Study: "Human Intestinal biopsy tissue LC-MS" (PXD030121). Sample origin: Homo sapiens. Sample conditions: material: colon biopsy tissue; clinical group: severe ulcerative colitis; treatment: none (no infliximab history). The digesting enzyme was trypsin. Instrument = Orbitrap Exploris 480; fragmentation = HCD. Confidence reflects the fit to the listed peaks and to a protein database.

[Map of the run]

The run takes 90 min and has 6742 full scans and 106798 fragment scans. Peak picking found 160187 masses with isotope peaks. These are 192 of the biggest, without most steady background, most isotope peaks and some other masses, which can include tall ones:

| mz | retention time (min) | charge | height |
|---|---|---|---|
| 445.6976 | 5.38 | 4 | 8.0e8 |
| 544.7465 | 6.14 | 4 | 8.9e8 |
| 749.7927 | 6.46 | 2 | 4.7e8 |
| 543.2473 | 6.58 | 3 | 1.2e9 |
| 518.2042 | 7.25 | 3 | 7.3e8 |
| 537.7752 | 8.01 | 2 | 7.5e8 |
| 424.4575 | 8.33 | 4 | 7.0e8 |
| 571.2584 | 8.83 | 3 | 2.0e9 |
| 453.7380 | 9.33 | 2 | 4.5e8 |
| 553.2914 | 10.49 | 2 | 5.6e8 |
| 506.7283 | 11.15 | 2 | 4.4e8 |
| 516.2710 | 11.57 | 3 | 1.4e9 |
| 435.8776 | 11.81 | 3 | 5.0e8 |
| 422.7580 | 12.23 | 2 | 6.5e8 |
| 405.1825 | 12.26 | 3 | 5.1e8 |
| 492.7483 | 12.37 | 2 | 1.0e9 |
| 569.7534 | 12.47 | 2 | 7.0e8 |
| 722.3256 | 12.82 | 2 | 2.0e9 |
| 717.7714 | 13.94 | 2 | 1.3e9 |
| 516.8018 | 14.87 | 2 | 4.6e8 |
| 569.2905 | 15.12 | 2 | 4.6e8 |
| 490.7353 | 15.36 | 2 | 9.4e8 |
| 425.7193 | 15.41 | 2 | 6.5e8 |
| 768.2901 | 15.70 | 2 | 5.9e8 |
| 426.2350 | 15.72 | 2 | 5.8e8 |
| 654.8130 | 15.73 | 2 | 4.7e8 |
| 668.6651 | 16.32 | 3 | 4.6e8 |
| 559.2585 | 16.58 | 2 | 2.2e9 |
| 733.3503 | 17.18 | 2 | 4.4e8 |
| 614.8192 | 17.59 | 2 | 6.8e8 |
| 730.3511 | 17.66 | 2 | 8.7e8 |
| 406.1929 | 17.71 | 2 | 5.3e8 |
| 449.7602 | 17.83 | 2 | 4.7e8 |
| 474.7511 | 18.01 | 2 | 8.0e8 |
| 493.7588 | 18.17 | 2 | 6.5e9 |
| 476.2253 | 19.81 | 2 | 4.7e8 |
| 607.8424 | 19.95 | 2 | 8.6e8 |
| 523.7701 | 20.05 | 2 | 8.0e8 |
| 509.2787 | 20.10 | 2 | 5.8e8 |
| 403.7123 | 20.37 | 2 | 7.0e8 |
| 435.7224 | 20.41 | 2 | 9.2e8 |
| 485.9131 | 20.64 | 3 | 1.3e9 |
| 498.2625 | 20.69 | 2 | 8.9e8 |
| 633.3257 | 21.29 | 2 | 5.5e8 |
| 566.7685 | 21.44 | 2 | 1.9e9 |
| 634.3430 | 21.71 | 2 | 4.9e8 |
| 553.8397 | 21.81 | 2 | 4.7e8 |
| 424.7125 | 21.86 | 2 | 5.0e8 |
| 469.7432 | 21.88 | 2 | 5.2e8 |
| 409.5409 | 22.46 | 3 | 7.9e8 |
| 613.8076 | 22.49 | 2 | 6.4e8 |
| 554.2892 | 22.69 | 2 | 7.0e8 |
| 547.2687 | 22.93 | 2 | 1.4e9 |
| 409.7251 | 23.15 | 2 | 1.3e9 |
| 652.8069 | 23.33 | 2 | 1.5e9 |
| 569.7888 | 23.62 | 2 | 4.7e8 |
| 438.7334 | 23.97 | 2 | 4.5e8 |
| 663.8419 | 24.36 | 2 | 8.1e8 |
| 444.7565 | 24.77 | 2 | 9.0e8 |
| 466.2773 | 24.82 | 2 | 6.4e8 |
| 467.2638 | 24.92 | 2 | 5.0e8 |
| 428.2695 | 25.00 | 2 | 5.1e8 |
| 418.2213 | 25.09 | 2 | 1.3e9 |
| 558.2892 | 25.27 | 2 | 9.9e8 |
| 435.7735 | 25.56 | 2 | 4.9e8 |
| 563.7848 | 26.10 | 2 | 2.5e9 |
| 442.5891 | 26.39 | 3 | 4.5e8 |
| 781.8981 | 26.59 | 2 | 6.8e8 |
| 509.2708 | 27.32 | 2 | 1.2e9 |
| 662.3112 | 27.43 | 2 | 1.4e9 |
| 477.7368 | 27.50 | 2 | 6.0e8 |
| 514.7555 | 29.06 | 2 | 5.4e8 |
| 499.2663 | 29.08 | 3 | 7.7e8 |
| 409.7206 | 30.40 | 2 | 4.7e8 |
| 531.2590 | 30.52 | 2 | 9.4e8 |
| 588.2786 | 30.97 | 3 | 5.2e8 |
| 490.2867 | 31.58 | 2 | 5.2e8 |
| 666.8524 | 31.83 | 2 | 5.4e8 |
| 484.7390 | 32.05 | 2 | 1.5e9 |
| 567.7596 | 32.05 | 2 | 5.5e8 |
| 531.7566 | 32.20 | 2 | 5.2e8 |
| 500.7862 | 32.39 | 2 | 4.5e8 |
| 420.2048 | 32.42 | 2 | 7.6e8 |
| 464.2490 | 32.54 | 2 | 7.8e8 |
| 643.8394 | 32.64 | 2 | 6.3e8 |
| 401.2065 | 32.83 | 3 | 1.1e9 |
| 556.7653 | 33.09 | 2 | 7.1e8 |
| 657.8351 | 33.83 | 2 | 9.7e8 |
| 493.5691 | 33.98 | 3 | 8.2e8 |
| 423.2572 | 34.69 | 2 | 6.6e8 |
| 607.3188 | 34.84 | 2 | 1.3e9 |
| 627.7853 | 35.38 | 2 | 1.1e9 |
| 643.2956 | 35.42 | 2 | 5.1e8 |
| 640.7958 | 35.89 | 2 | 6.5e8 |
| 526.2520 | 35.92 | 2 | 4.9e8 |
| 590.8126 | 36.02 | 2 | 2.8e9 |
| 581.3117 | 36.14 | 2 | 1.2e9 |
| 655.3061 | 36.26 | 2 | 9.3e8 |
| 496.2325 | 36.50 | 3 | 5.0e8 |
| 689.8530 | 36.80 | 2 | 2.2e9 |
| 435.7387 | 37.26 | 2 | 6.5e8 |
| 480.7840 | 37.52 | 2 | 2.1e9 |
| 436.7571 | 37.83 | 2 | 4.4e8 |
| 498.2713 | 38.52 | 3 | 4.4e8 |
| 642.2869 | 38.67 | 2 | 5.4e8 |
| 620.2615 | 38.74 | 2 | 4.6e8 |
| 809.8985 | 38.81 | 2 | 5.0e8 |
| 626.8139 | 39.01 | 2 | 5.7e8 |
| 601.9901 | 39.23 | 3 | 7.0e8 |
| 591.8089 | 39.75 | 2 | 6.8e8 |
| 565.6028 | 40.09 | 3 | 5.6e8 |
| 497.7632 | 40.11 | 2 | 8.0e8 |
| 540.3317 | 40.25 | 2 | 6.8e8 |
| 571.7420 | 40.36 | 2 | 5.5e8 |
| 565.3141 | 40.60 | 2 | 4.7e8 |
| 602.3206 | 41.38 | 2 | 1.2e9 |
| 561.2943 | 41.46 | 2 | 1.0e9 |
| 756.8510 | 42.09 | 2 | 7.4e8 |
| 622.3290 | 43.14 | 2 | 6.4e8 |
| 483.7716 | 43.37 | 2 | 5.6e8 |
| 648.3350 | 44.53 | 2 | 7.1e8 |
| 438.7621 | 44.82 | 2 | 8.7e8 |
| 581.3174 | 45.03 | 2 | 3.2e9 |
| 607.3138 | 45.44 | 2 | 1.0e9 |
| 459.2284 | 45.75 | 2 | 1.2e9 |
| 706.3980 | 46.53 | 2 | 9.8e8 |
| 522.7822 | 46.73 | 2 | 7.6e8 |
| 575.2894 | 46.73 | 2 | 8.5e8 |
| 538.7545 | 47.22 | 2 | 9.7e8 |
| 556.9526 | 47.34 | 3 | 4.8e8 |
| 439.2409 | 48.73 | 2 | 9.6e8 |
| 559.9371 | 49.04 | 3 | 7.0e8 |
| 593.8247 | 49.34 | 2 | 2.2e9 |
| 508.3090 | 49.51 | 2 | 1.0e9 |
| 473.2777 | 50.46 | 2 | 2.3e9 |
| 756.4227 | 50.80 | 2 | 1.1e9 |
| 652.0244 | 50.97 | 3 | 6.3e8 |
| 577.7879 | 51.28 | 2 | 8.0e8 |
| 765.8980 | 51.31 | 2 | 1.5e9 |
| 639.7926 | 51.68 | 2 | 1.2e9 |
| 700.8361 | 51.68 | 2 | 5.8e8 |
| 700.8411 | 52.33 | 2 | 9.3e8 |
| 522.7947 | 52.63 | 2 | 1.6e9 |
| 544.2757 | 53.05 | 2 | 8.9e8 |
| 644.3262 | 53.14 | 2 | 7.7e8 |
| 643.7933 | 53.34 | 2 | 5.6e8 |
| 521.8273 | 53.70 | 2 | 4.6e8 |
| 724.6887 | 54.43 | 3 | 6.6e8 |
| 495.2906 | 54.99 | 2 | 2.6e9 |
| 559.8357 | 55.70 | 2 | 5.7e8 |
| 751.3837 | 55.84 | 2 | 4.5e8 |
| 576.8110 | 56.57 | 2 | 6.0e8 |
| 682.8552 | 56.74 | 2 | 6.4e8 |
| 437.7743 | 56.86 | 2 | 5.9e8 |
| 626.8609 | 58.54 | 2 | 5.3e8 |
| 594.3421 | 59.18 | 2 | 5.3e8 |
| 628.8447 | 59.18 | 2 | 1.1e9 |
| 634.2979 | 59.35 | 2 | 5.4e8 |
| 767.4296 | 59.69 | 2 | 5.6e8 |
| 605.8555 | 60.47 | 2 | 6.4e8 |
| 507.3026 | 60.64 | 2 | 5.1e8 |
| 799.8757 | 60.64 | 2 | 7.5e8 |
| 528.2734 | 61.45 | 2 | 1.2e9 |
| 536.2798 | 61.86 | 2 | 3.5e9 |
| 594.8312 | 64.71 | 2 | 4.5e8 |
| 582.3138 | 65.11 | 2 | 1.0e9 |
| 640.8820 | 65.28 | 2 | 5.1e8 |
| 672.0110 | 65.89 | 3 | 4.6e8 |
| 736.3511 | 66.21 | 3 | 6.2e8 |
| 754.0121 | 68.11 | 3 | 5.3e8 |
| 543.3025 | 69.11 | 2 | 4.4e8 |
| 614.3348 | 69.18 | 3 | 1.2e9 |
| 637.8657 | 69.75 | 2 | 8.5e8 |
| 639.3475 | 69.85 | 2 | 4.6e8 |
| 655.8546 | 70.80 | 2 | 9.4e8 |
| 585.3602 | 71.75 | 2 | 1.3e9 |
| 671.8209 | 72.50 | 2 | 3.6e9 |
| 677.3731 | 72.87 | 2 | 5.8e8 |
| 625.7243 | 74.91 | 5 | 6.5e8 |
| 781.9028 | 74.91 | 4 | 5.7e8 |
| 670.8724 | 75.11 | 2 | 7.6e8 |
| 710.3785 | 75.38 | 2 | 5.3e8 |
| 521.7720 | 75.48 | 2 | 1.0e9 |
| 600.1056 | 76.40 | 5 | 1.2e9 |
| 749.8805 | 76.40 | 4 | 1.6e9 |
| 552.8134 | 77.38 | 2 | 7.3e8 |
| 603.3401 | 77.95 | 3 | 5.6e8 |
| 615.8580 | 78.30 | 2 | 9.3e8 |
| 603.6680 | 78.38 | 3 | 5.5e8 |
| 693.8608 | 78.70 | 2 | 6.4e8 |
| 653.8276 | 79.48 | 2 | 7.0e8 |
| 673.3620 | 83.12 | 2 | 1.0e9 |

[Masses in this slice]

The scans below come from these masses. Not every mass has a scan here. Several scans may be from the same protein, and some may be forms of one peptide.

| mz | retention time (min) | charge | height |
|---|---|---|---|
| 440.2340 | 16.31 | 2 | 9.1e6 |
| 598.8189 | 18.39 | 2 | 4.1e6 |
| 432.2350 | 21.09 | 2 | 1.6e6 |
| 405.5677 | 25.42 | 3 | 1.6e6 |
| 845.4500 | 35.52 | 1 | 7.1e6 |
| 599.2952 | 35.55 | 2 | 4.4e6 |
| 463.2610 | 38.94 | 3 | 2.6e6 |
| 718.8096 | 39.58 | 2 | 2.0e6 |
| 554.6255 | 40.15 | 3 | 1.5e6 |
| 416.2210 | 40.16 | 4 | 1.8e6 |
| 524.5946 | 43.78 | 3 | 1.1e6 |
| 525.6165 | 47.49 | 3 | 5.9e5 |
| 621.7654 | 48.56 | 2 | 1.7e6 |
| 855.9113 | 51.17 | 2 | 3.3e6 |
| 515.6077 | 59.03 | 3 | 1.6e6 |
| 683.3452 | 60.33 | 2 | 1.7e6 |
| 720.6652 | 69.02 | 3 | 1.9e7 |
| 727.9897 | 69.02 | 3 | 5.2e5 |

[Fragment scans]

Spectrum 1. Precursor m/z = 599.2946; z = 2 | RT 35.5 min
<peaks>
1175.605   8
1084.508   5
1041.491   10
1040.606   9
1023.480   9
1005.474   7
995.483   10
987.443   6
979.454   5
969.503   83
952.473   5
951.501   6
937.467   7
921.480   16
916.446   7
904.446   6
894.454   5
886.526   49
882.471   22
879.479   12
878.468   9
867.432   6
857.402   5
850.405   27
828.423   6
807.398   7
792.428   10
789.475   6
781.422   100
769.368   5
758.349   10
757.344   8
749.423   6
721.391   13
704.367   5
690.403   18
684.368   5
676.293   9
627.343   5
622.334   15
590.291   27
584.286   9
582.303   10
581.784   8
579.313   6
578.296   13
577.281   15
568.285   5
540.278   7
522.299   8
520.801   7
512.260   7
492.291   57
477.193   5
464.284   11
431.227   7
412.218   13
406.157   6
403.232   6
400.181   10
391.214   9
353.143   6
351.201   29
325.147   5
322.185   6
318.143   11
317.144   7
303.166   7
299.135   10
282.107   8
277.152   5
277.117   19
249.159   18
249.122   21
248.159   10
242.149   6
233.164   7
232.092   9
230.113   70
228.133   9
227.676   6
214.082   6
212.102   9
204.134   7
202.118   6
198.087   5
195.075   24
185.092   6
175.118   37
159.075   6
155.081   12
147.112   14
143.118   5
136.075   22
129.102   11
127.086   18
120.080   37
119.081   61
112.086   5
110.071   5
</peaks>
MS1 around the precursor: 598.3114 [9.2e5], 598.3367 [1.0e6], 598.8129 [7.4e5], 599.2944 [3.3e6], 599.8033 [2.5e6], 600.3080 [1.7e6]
Fragment matches: 175.118 (y1 +R), 322.185 (y2 +F), 622.334 (y4 +EK[+43.0058]), 721.391 (y5 +V), 792.428 (y6 +A), 921.480 (y7 +E), 277.117 (b2 +FE), 406.157 (b3 +E), 477.193 (b4 +A), 1023.480 (b8), 704.367 (y5-NH3), 904.446 (y7-NH3), 1005.474 (b8-H2O), 249.122 (a2), 995.483 (a8), 590.291 (p-H2O²⁺), 112.086 (R-NH3 immonium), 120.080 (F immonium)
Suggested sequence: FEEAVEK[+43.0058]FR
ID confidence: leaning
Alternatives: none
From: Coatomer subunit alpha (COPA, P53621), if the peptide is right

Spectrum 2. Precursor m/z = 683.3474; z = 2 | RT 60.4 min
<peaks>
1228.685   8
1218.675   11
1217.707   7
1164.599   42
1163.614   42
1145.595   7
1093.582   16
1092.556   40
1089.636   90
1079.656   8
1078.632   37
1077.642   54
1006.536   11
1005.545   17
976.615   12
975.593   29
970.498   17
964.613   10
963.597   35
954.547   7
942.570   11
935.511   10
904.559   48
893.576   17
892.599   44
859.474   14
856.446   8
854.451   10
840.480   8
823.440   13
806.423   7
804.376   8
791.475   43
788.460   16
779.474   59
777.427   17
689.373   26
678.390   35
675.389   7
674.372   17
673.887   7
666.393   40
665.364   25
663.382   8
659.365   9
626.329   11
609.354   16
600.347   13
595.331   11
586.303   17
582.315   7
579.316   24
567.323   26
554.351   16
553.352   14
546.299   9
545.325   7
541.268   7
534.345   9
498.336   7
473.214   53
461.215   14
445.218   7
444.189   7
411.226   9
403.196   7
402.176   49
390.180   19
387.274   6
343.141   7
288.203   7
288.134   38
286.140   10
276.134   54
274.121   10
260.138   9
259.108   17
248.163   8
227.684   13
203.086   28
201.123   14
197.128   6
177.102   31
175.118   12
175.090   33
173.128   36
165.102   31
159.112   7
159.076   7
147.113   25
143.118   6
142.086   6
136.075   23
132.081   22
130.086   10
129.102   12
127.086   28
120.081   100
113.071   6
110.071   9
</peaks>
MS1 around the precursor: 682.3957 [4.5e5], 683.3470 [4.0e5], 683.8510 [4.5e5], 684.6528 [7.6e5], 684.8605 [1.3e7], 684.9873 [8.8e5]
Fragment matches: 175.118 (y1 +R), 288.203 (y2 +L), 387.274 (y3 +V), 534.345 (y4 +F), 663.382 (y5 +E), 777.427 (y6 +N), 1005.545 (y8 +LD), 1092.556 (y9 +S), 1163.614 (y10 +A), 582.315 (y10²⁺), 203.086 (b2 +AM), 274.121 (b3 +A), 1145.595 (y10-H2O), 343.141 (b4-H2O), 175.090 (a2), 120.081 (F immonium)
Suggested sequence: AMASLDNEFVLR
ID confidence: confident
Alternatives: none
From: Receptor-interacting serine/threonine-protein kinase 3 (RIPK3, Q9Y572)

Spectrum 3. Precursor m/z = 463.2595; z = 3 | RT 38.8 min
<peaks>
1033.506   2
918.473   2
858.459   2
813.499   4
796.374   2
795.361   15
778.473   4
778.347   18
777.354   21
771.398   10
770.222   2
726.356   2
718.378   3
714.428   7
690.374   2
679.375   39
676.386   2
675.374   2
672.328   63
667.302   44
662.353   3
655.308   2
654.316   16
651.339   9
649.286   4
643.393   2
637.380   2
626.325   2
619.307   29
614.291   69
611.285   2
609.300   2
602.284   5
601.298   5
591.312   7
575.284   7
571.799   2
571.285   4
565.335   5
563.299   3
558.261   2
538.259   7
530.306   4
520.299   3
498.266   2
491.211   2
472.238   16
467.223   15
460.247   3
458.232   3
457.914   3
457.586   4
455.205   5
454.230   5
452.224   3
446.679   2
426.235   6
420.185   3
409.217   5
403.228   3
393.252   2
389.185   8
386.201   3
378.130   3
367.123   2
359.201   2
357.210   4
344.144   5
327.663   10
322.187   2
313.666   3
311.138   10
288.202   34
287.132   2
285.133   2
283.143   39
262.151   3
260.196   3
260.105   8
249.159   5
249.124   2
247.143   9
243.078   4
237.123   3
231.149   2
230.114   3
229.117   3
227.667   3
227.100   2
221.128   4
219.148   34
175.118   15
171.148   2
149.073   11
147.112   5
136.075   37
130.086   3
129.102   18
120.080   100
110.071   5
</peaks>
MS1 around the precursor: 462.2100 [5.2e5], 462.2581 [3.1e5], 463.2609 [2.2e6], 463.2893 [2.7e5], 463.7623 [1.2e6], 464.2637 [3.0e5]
Fragment matches: 147.112 (y1 +K), 393.252 (y3 +FV), 530.306 (y4 +H), 643.393 (y5 +L), 714.428 (y6 +A), 813.499 (y7 +V), 520.299 (y9²⁺ +PE), 575.284 (b5), 858.459 (b8 +VAL), 498.266 (b9²⁺ +H), 571.799 (b10²⁺ +F), 129.102 (y1-H2O), 130.086 (y1-NH3), 558.261 (b5-NH3), 563.299 (b10-NH3²⁺), 457.586 (p-NH3³⁺), 322.187 (int ALH), 110.071 (H immonium), 120.080 (F immonium), 136.075 (Y immonium)
Suggested sequence: KGYPEVALHFVK
ID confidence: confident
Alternatives: none
From: Coatomer subunit alpha (COPA, P53621)

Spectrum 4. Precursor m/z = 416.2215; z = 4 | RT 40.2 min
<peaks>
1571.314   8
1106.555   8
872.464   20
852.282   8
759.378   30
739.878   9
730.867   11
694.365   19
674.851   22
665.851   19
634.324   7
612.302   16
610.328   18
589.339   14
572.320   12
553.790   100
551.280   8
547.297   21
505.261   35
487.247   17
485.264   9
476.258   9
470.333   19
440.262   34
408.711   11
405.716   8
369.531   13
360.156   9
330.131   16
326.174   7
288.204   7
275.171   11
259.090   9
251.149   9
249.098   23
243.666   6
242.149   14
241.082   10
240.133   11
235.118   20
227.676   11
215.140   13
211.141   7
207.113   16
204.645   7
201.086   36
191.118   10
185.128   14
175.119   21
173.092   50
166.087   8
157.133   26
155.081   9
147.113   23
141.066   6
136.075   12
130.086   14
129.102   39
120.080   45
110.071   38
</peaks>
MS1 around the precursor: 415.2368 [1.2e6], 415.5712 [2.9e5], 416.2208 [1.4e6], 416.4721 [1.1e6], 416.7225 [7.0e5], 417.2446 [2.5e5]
Fragment matches: 147.113 (y1 +K), 275.171 (y2 +Q), 551.280 (y4 +FE), 759.378 (y6 +HA), 872.464 (y7 +I), 505.261 (y8²⁺ +H), 1106.555 (y9 +P), 553.790 (y9²⁺), 369.531 (y9³⁺), 610.328 (y10²⁺ +L), 674.851 (y11²⁺ +E), 185.128 (b2 +LA), 694.365 (b12²⁺), 129.102 (y1-H2O), 130.086 (y1-NH3), 665.851 (y11-H2O²⁺), 730.867 (y12-NH3²⁺), 547.297 (b10-H2O²⁺), 157.133 (a2), 173.092 (int AE-CO), 201.086 (int AE), 235.118 (int PH), 241.082 (int EE-H2O), 251.149 (int HI), 259.090 (int EE), 330.131 (int AEE), 485.264 (int PHIH), 110.071 (H immonium), 120.080 (F immonium)
Suggested sequence: LAEELPHIHAFEQK
ID confidence: confident
Alternatives: none
From: BolA-like protein 2 (BOLA2, Q9H3K6)

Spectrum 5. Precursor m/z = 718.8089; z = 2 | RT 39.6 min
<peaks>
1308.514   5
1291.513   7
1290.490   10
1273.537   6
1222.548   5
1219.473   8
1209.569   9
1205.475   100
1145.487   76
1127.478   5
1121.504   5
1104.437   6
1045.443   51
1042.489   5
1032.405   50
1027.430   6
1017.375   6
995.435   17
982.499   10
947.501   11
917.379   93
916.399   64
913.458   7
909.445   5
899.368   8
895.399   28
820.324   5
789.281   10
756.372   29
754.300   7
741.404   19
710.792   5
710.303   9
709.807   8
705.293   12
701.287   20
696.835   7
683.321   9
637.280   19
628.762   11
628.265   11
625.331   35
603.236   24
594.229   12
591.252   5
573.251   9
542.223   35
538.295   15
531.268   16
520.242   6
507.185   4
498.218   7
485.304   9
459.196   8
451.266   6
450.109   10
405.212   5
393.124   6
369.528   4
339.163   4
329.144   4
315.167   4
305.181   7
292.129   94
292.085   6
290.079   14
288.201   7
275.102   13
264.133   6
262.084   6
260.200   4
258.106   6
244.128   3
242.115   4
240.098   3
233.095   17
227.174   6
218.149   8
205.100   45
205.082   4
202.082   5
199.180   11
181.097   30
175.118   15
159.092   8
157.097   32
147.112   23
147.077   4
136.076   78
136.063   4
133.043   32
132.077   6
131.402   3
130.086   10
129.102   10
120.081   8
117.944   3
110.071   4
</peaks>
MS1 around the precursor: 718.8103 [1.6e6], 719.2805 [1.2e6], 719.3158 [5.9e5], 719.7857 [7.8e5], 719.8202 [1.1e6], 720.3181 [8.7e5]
Fragment matches: 147.112 (y1 +K), 218.149 (y2 +A), 305.181 (y3 +S), 683.321 (y6 +AC[+57.0215]F), 820.324 (y7 +D[+21.9819]), 917.379 (y8 +P), 459.196 (y8²⁺), 1032.405 (y9 +D), 1145.487 (y10 +I), 573.251 (y10²⁺), 1273.537 (y11 +Q), 637.280 (y11²⁺), 292.129 (b2 +YQ), 405.212 (b3 +I), 520.242 (b4 +D), 754.300 (b6 +PD[+21.9819]), 1219.473 (b10), 1290.490 (b11 +A), 129.102 (y1-H2O), 130.086 (y1-NH3), 899.368 (y8-H2O), 1127.478 (y10-H2O), 628.265 (y11-H2O²⁺), 628.762 (y11-NH3²⁺), 275.102 (b2-NH3), 264.133 (a2), 709.807 (p-H2O²⁺), 710.303 (p-NH3²⁺), 120.081 (F immonium), 133.043 (C(cam) immonium), 136.076 (Y immonium)
Suggested sequence: YQIDPDAC[+57.0215]FSAK with a sodium ion in place of a proton (+21.982 Da); the site is not settled
ID confidence: fairly confident
Alternatives: none
From: Non-selective voltage-gated ion channel VDAC1 (VDAC1, P21796)

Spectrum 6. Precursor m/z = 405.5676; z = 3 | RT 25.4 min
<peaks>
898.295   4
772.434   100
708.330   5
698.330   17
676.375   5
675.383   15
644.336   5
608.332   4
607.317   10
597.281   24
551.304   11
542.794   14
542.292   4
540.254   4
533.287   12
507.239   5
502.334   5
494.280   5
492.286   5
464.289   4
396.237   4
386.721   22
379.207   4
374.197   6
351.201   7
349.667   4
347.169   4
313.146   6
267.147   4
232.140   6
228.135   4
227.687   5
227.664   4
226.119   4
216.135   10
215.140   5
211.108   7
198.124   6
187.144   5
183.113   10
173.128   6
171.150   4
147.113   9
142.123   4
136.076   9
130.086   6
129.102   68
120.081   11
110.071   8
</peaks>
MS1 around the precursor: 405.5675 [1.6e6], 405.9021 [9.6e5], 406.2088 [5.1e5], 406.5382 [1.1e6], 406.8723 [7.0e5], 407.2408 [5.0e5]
Fragment matches: 147.113 (y1 +K), 351.201 (y3 +GF), 464.289 (y4 +I), 675.383 (y6 +PN), 772.434 (y7 +P), 386.721 (y7²⁺), 494.280 (y9²⁺ +SK), 551.304 (y10²⁺ +N), 228.135 (b2 +LN), 129.102 (y1-H2O), 130.086 (y1-NH3), 542.292 (y10-H2O²⁺), 542.794 (y10-NH3²⁺), 211.108 (b2-NH3), 198.124 (int SK-H2O), 216.135 (int SK), 120.081 (F immonium)
Suggested sequence: LNSKPPNIGFK
ID confidence: confident
Alternatives: none
From: Developmentally-regulated GTP-binding protein 1 (DRG1, Q9Y295)

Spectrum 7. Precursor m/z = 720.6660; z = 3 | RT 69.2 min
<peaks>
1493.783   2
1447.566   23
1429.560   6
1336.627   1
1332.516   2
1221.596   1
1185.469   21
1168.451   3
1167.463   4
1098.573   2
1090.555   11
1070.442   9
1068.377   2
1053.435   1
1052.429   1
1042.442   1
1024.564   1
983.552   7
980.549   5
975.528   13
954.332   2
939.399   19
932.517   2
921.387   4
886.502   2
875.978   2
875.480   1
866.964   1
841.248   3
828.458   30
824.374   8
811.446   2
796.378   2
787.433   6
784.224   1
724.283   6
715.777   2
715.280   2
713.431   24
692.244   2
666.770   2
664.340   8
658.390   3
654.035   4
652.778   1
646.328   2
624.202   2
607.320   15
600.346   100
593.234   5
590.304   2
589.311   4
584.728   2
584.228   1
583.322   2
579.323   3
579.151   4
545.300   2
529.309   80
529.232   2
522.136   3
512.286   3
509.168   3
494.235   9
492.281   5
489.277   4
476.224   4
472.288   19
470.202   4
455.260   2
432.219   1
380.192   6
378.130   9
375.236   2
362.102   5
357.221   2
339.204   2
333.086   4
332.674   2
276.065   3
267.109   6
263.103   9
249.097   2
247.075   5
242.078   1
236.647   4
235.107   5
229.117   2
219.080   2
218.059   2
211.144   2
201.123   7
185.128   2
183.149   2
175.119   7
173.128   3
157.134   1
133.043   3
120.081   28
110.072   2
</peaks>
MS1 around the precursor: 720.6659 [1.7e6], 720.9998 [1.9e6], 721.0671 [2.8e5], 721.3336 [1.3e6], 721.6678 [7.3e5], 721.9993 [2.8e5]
Fragment matches: 175.119 (y1 +R), 375.236 (y3 +SI), 472.288 (y4 +P), 236.647 (y4²⁺), 529.309 (y5 +G), 600.346 (y6 +A), 713.431 (y7 +I), 357.221 (y7²⁺), 828.458 (y8 +D), 975.528 (y9 +F), 1090.555 (y10 +D), 1221.596 (y11 +M), 1336.627 (y12 +D), 267.109 (b2 +EH), 380.192 (b3 +I), 494.235 (b4 +N), 607.320 (b5 +L), 664.340 (b6 +G), 332.674 (b6²⁺), 824.374 (b7 +C[+57.0215]), 939.399 (b8 +D), 470.202 (b8²⁺), 1070.442 (b9 +M), 1185.469 (b10 +D), 593.234 (b10²⁺), 666.770 (b11²⁺ +F), 1447.566 (b12 +D), 724.283 (b12²⁺), 455.260 (y4-NH3), 512.286 (y5-NH3), 583.322 (y6-NH3), 249.097 (b2-H2O), 476.224 (b4-H2O), 589.311 (b5-H2O), 646.328 (b6-H2O), 921.387 (b8-H2O), 1052.429 (b9-H2O), 1167.463 (b10-H2O), 1168.451 (b10-NH3), 584.228 (b10-H2O²⁺), 584.728 (b10-NH3²⁺), 1429.560 (b12-H2O), 715.280 (b12-H2O²⁺), 715.777 (b12-NH3²⁺), 579.323 (a5), 796.378 (a7), 1042.442 (a9), 157.134 (int IA-CO), 185.128 (int IA), 218.059 (int GC[+57.0215]), 219.080 (int DM-CO), 229.117 (int DI), 235.107 (int DF-CO), 247.075 (int DM), 263.103 (int DF), 276.065 (int C[+57.0215]D), 333.086 (int GC[+57.0215]D), 339.204 (int IAGP), 362.102 (int DMD), 378.130 (int DFD), 509.168 (int DMDF), 522.136 (int C[+57.0215]DMD), 110.072 (H immonium), 120.081 (F immonium), 133.043 (C(cam) immonium), 1053.435 (b9-H2O isotope)
Suggested sequence: EHINLGC[+57.0215]DMDFDIAGPSIR
ID confidence: confident
Alternatives: none
From: Non-selective voltage-gated ion channel VDAC1 (VDAC1, P21796)
Likely also present: ISPIQKPQGLDPVEILQER, 3+, precursor 720.73. Ions: 201.123 (b2), 432.219 (y3), 658.390 (y5), 787.433 (y6), 886.502 (y7), 983.552 (y8), 1098.573 (y9)

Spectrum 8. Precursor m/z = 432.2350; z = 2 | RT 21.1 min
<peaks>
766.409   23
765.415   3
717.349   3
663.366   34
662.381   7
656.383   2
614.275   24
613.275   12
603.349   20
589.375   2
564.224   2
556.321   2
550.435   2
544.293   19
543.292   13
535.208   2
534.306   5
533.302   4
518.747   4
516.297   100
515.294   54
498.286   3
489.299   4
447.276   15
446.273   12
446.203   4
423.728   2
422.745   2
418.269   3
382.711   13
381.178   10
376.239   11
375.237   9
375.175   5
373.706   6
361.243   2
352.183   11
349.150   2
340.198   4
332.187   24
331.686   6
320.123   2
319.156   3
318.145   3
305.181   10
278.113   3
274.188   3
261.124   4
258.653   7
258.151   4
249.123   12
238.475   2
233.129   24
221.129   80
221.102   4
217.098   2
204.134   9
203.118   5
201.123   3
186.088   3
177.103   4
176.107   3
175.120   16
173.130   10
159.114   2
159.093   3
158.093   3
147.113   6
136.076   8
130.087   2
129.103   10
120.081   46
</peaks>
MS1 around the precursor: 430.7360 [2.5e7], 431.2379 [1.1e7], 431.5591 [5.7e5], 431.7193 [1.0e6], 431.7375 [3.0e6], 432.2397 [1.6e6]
Fragment matches: 147.113 (y1 +K), 204.134 (y2 +G), 305.181 (y3 +T), 418.269 (y4 +L), 489.299 (y5 +A), 603.349 (y6 +N), 766.409 (y7 +Y), 261.124 (b2 +PY), 446.203 (b4 +NA), 717.349 (b7 +LTG), 129.103 (y1-H2O), 130.087 (y1-NH3), 201.123 (y4-NH3²⁺), 233.129 (a2), 423.728 (p-NH3²⁺), 136.076 (Y immonium)
Suggested sequence: PYNALTGK
ID confidence: fairly confident
Alternatives: none
From: Neudesin (NENF, Q9UMX5)

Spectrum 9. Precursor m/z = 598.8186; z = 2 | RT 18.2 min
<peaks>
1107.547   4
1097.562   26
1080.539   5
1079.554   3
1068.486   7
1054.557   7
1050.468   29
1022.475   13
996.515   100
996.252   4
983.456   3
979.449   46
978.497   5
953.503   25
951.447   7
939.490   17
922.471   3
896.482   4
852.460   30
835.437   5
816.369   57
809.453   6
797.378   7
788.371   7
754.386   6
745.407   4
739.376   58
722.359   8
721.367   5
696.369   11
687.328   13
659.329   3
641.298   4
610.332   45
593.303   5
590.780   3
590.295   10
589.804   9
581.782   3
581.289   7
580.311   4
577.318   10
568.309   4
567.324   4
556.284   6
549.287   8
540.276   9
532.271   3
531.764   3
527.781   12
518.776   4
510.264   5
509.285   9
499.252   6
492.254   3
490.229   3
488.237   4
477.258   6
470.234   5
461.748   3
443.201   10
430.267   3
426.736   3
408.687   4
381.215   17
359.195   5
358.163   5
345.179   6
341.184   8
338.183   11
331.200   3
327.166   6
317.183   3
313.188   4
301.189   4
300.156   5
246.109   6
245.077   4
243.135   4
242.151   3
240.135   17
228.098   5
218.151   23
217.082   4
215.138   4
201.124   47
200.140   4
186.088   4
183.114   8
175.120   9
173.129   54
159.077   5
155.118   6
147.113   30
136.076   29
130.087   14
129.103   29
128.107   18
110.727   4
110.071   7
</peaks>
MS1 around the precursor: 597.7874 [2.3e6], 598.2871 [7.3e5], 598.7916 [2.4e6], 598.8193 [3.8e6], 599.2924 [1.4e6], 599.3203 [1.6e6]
Fragment matches: 175.120 (y1 +R), 338.183 (y2 +Y), 509.285 (y3 +K[+43.0058]), 610.332 (y4 +T), 739.376 (y5 +E), 852.460 (y6 +L), 426.736 (y6²⁺), 939.490 (y7 +S), 996.515 (y8 +G), 1097.562 (y9 +T), 549.287 (y9²⁺), 201.124 (b2 +VT), 345.179 (b4 +GS), 492.254 (y3-NH3), 593.303 (y4-NH3), 721.367 (y5-H2O), 835.437 (y6-NH3), 922.471 (y7-NH3), 978.497 (y8-H2O), 1079.554 (y9-H2O), 1080.539 (y9-NH3), 540.276 (y9-H2O²⁺), 183.114 (b2-H2O), 240.135 (b3-H2O), 327.166 (b4-H2O), 173.129 (a2), 317.183 (a4), 159.077 (int TG), 215.138 (int LE-CO), 228.098 (int TGS-H2O), 243.135 (int LE), 246.109 (int TGS), 359.195 (int TGSL), 136.076 (Y immonium)
Suggested sequence: VTGSLETK[+43.0058]YR
ID confidence: fairly confident
Alternatives: none
From: Non-selective voltage-gated ion channel VDAC1 (VDAC1, P21796)

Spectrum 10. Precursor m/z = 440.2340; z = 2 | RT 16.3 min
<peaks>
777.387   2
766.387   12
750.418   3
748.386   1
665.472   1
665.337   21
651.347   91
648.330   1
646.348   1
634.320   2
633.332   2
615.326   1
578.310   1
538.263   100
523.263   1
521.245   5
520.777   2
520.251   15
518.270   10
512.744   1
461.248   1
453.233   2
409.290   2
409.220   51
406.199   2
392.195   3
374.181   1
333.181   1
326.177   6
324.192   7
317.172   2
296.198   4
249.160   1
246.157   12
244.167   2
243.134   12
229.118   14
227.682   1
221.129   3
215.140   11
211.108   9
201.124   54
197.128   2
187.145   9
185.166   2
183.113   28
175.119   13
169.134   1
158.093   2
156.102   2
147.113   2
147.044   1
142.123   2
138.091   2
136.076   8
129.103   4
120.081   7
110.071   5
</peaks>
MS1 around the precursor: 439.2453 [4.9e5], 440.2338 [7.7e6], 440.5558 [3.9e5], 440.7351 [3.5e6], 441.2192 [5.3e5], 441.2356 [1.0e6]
Fragment matches: 175.119 (y1 +R), 246.157 (y2 +A), 409.220 (y3 +Y), 538.263 (y4 +E), 651.347 (y5 +I), 326.177 (y5²⁺), 750.418 (y6 +V), 229.118 (b2 +EV), 158.093 (y1-NH3), 392.195 (y3-NH3), 520.251 (y4-H2O), 633.332 (y5-H2O), 317.172 (y5-H2O²⁺), 211.108 (b2-H2O), 324.192 (b3-H2O), 453.233 (b4-H2O), 201.124 (a2), 215.140 (int IE-CO), 243.134 (int IE), 406.199 (int IEY), 136.076 (Y immonium)
Suggested sequence: EVIEYAR
ID confidence: confident
Alternatives: none
From: Beta-hexosaminidase subunit alpha (HEXA, P06865)

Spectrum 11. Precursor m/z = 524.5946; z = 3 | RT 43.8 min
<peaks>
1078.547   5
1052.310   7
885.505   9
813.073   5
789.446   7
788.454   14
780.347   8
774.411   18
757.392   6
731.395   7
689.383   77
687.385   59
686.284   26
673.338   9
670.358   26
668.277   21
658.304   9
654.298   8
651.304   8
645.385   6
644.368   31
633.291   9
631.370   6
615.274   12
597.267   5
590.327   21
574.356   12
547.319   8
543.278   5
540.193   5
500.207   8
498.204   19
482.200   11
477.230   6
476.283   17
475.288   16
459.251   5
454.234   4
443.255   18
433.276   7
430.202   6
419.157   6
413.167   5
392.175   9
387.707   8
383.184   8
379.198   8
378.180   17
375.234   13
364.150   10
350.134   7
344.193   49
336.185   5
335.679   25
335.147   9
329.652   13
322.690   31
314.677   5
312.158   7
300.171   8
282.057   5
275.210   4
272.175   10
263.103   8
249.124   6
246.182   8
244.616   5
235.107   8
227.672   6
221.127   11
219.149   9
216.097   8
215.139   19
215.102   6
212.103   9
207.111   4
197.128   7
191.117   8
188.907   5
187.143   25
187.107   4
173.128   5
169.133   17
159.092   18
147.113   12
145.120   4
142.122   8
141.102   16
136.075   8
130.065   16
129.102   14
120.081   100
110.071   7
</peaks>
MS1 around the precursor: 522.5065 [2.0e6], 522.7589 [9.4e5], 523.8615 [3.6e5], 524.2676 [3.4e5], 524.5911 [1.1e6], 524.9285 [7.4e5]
Fragment matches: 147.113 (y1 +K), 375.234 (y3 +GK[+43.0058]), 476.283 (y4 +T), 590.327 (y5 +N), 687.385 (y6 +P), 344.193 (y6²⁺), 774.411 (y7 +S), 387.707 (y7²⁺), 215.139 (b2 +LT), 477.230 (b4 +FD), 651.304 (b6 +SS), 129.102 (y1-H2O), 459.251 (y4-NH3), 670.358 (y6-NH3), 335.679 (y6-NH3²⁺), 379.198 (y7-NH3²⁺), 197.128 (b2-H2O), 633.291 (b6-H2O), 187.143 (a2), 350.134 (int FDS), 364.150 (int TFD), 120.081 (F immonium)
Suggested sequence: LTFDSSFSPNTGK[+43.0058]K
ID confidence: fairly confident
Alternatives: none
From: Non-selective voltage-gated ion channel VDAC1 (VDAC1, P21796)

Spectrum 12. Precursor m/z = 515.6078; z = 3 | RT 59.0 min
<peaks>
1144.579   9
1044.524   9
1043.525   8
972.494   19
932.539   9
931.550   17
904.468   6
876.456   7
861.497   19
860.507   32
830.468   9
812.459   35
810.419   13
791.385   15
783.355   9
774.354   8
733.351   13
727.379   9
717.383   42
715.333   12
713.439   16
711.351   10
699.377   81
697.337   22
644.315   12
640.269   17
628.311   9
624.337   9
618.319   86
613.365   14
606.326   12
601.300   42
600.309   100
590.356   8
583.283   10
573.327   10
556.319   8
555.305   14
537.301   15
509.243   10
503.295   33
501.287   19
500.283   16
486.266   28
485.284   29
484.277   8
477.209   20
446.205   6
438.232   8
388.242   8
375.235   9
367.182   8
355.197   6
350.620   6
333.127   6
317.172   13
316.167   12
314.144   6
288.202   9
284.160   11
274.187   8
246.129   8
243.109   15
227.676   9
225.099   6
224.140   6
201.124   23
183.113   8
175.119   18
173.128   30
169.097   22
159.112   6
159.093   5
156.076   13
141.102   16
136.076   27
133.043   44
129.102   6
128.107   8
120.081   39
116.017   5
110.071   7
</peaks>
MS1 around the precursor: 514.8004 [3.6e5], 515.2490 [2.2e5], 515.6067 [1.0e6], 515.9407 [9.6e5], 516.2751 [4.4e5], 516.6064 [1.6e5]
Fragment matches: -
Suggested sequence: unknown

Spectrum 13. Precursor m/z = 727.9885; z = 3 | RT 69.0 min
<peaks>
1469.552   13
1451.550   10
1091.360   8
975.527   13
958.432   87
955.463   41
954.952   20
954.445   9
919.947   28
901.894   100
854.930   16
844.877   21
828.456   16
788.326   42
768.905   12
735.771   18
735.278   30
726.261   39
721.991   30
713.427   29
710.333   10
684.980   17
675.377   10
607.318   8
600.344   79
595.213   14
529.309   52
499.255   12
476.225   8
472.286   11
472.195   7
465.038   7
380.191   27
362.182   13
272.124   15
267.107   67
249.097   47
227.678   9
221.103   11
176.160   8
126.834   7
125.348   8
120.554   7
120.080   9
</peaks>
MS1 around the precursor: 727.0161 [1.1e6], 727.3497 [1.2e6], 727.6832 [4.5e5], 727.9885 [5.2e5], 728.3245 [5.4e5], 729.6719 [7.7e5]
Relative to scan 7, this peptide measures about 21.97 Da heavier. Shared peaks include scan 7's b3, b5, y4, y5, y6, y7, y8 and y9. Moved by the same mass, divided by the ion's charge: that scan's b12 to 1469.552, b12²⁺ to 735.278.
Fragment matches: 472.286 (y4), 529.309 (y5 +G), 600.344 (y6 +A), 713.427 (y7 +I), 828.456 (y8 +D), 975.527 (y9 +F), 788.326 (y14²⁺), 844.877 (y15²⁺ +L), 901.894 (y16²⁺ +N), 958.432 (y17²⁺ +I), 684.980 (y18³⁺ +H), 267.107 (b2 +EH), 380.191 (b3 +I), 607.318 (b5 +NL), 1469.552 (b12), 735.278 (b12²⁺), 249.097 (b2-H2O), 362.182 (b3-H2O), 476.225 (b4-H2O), 472.195 (b8-H2O²⁺), 595.213 (b10-H2O²⁺), 1451.550 (b12-H2O), 726.261 (b12-H2O²⁺), 721.991 (p-H2O³⁺), 120.080 (F immonium)
Suggested sequence: EHINLGC[+57.0215]DMDFDIAGPSIR plus a sodium ion in place of a proton (+21.982 Da), site not determined
ID confidence: fairly confident
Alternatives: none
From: Non-selective voltage-gated ion channel VDAC1 (VDAC1, P21796)

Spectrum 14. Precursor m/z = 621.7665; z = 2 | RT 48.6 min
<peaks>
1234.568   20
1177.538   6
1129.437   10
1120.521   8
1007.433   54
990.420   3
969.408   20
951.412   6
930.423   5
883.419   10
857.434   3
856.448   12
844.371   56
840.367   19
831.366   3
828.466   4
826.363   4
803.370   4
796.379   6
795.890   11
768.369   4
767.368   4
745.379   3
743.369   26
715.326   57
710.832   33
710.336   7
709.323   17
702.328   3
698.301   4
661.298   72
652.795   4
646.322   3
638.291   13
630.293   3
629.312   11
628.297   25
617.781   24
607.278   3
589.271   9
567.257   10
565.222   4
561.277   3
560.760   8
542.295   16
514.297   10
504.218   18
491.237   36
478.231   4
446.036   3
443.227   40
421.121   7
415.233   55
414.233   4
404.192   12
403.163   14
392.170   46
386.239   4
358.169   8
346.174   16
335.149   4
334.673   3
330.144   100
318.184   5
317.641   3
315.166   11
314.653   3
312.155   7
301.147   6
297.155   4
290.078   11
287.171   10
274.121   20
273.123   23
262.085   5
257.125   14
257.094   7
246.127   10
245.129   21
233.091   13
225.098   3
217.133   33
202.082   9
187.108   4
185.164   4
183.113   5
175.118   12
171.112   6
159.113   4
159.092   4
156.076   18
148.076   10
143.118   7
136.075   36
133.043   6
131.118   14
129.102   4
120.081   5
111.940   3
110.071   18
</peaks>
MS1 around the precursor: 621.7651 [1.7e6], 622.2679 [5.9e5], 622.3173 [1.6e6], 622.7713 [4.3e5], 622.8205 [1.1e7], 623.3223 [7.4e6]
Fragment matches: 156.076 (y1 +H), 257.125 (y2 +T), 404.192 (y3 +F), 567.257 (y4 +Y), 638.291 (y5 +A), 709.323 (y6 +A), 840.367 (y7 +M), 969.408 (y8 +E), 1129.437 (y9 +C[+57.0215]), 565.222 (y9²⁺), 274.121 (b2 +IC[+57.0215]), 403.163 (b3 +E), 246.127 (a2), 110.071 (H immonium), 120.081 (F immonium), 133.043 (C(cam) immonium), 136.075 (Y immonium)
Suggested sequence: IC[+57.0215]EMAAYFTH
ID confidence: confident
Alternatives: none
From: Coatomer subunit alpha (COPA, P53621)

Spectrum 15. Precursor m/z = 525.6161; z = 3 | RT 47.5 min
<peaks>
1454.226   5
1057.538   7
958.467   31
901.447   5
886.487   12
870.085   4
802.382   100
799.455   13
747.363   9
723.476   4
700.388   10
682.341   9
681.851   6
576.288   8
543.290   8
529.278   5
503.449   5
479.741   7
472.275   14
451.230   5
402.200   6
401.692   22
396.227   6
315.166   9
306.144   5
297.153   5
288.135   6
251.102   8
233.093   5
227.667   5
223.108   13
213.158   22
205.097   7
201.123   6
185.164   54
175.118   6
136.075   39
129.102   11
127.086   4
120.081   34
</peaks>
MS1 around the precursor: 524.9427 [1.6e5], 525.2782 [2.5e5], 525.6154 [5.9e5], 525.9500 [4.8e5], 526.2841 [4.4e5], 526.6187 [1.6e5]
Fragment matches: 175.118 (y1 +R), 576.288 (y4 +HTY), 802.382 (y6 +PE), 401.692 (y6²⁺), 901.447 (y7 +V), 451.230 (y7²⁺), 958.467 (y8 +G), 479.741 (y8²⁺), 1057.538 (y9 +V), 529.278 (y9²⁺), 681.851 (y12²⁺ +FGT), 213.158 (b2 +VL), 185.164 (a2), 201.123 (int TV), 205.097 (int FG), 288.135 (int FGT-H2O), 306.144 (int FGT), 315.166 (int GTVG), 120.081 (F immonium), 136.075 (Y immonium)
Suggested sequence: VLFGTVGVPEHTYR
ID confidence: confident
Alternatives: none
From: Thy-1 membrane glycoprotein (THY1, P04216)

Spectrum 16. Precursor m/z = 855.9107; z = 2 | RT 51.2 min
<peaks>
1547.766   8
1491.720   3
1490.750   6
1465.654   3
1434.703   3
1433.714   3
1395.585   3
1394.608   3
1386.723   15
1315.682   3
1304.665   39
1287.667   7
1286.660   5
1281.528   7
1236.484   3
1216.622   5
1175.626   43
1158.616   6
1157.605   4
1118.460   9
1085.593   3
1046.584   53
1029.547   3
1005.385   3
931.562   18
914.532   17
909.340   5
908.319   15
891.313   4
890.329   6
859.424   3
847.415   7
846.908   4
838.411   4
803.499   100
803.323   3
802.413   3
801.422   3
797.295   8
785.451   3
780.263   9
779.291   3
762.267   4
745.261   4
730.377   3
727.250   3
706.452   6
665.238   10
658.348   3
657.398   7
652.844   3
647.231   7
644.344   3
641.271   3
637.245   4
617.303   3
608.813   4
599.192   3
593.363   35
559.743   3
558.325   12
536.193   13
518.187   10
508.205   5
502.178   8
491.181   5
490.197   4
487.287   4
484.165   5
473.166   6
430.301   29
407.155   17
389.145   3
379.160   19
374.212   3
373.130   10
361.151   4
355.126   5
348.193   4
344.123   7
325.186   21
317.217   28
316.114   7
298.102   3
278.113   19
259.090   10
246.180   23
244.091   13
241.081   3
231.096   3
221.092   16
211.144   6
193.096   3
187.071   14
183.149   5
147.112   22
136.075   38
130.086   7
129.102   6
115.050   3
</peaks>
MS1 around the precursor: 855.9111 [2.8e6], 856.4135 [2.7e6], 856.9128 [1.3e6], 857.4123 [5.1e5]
Fragment matches: 147.112 (y1 +K), 246.180 (y2 +V), 317.217 (y3 +A), 430.301 (y4 +L), 593.363 (y5 +Y), 706.452 (y6 +I), 803.499 (y7 +P), 931.562 (y8 +Q), 1046.584 (y9 +D), 1175.626 (y10 +E), 1304.665 (y11 +E), 652.844 (y11²⁺), 1433.714 (y12 +E), 1490.750 (y13 +G), 1547.766 (y14 +G), 221.092 (b2 +YG), 278.113 (b3 +G), 407.155 (b4 +E), 536.193 (b5 +E), 665.238 (b6 +E), 780.263 (b7 +D), 908.319 (b8 +Q), 1005.385 (b9 +P), 1118.460 (b10 +I), 1281.528 (b11 +Y), 1394.608 (b12 +L), 1465.654 (b13 +A), 129.102 (y1-H2O), 130.086 (y1-NH3), 914.532 (y8-NH3), 1029.547 (y9-NH3), 1157.605 (y10-H2O), 1286.660 (y11-H2O), 389.145 (b4-H2O), 518.187 (b5-H2O), 647.231 (b6-H2O), 193.096 (a2), 379.160 (a4), 508.205 (a5), 637.245 (a6), 846.908 (p-H2O²⁺), 115.050 (int GG), 183.149 (int PI-CO), 187.071 (int GE), 211.144 (int PI), 231.096 (int EE-CO), 241.081 (int EE-H2O), 244.091 (int DQ), 259.090 (int EE), 298.102 (int GEE-H2O), 316.114 (int GEE), 348.193 (int YLA), 487.287 (int PIYL), 502.178 (int EEDQ), 558.325 (int PIYLA), 657.398 (int PIYLAV), 136.075 (Y immonium), 847.415 (p-H2O²⁺ isotope), 1158.616 (y10-H2O isotope), 1287.667 (y11-H2O isotope)
Suggested sequence: YGGEEEDQPIYLAVK
ID confidence: confident
Alternatives: none
From: Neudesin (NENF, Q9UMX5)

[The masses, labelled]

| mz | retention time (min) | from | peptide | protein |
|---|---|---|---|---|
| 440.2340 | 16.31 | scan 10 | EVIEYAR | HEXA |
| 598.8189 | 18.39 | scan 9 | VTGSLETK[+43.0058]YR | VDAC1 |
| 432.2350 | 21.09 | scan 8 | PYNALTGK | NENF |
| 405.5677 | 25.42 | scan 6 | LNSKPPNIGFK | DRG1 |
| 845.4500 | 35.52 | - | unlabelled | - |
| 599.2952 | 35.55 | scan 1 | FEEAVEK[+43.0058]FR (uncertain) | COPA, if the peptide is right |
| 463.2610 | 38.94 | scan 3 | KGYPEVALHFVK | COPA |
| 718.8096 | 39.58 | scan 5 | YQIDPDAC[+57.0215]FSAK with a sodium ion in place of a proton (+21.982 Da); the site is not settled | VDAC1 |
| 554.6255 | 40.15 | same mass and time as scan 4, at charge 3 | LAEELPHIHAFEQK | BOLA2 |
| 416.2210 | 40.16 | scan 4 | LAEELPHIHAFEQK | BOLA2 |
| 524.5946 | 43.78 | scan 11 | LTFDSSFSPNTGK[+43.0058]K | VDAC1 |
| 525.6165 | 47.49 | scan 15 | VLFGTVGVPEHTYR | THY1 |
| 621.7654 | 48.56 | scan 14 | IC[+57.0215]EMAAYFTH | COPA |
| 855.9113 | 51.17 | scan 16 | YGGEEEDQPIYLAVK | NENF |
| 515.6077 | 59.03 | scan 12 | unlabelled | - |
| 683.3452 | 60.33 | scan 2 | AMASLDNEFVLR | RIPK3 |
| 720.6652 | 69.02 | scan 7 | EHINLGC[+57.0215]DMDFDIAGPSIR | VDAC1 |
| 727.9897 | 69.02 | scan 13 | EHINLGC[+57.0215]DMDFDIAGPSIR and a sodium ion in place of a proton (+21.982 Da), position not fixed by the fragments | VDAC1 |

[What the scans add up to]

- Scans 3 and 14: 2 peptides of Coatomer subunit alpha (COPA, P53621). These scans cover residues 632-643 and 1084-1093 of its 1224 residues. Scan 1 may belong here too.
- Scans 5, 7, 9, 11 and 13: 4 peptides of Non-selective voltage-gated ion channel VDAC1 (VDAC1, P21796). These scans cover residues 54-63, 97-110, 121-139 and 225-236 of its 283 residues.
- Scans 8 and 16: 2 peptides of Neudesin (NENF, Q9UMX5). These scans cover residues 55-69 and 87-94 of its 172 residues.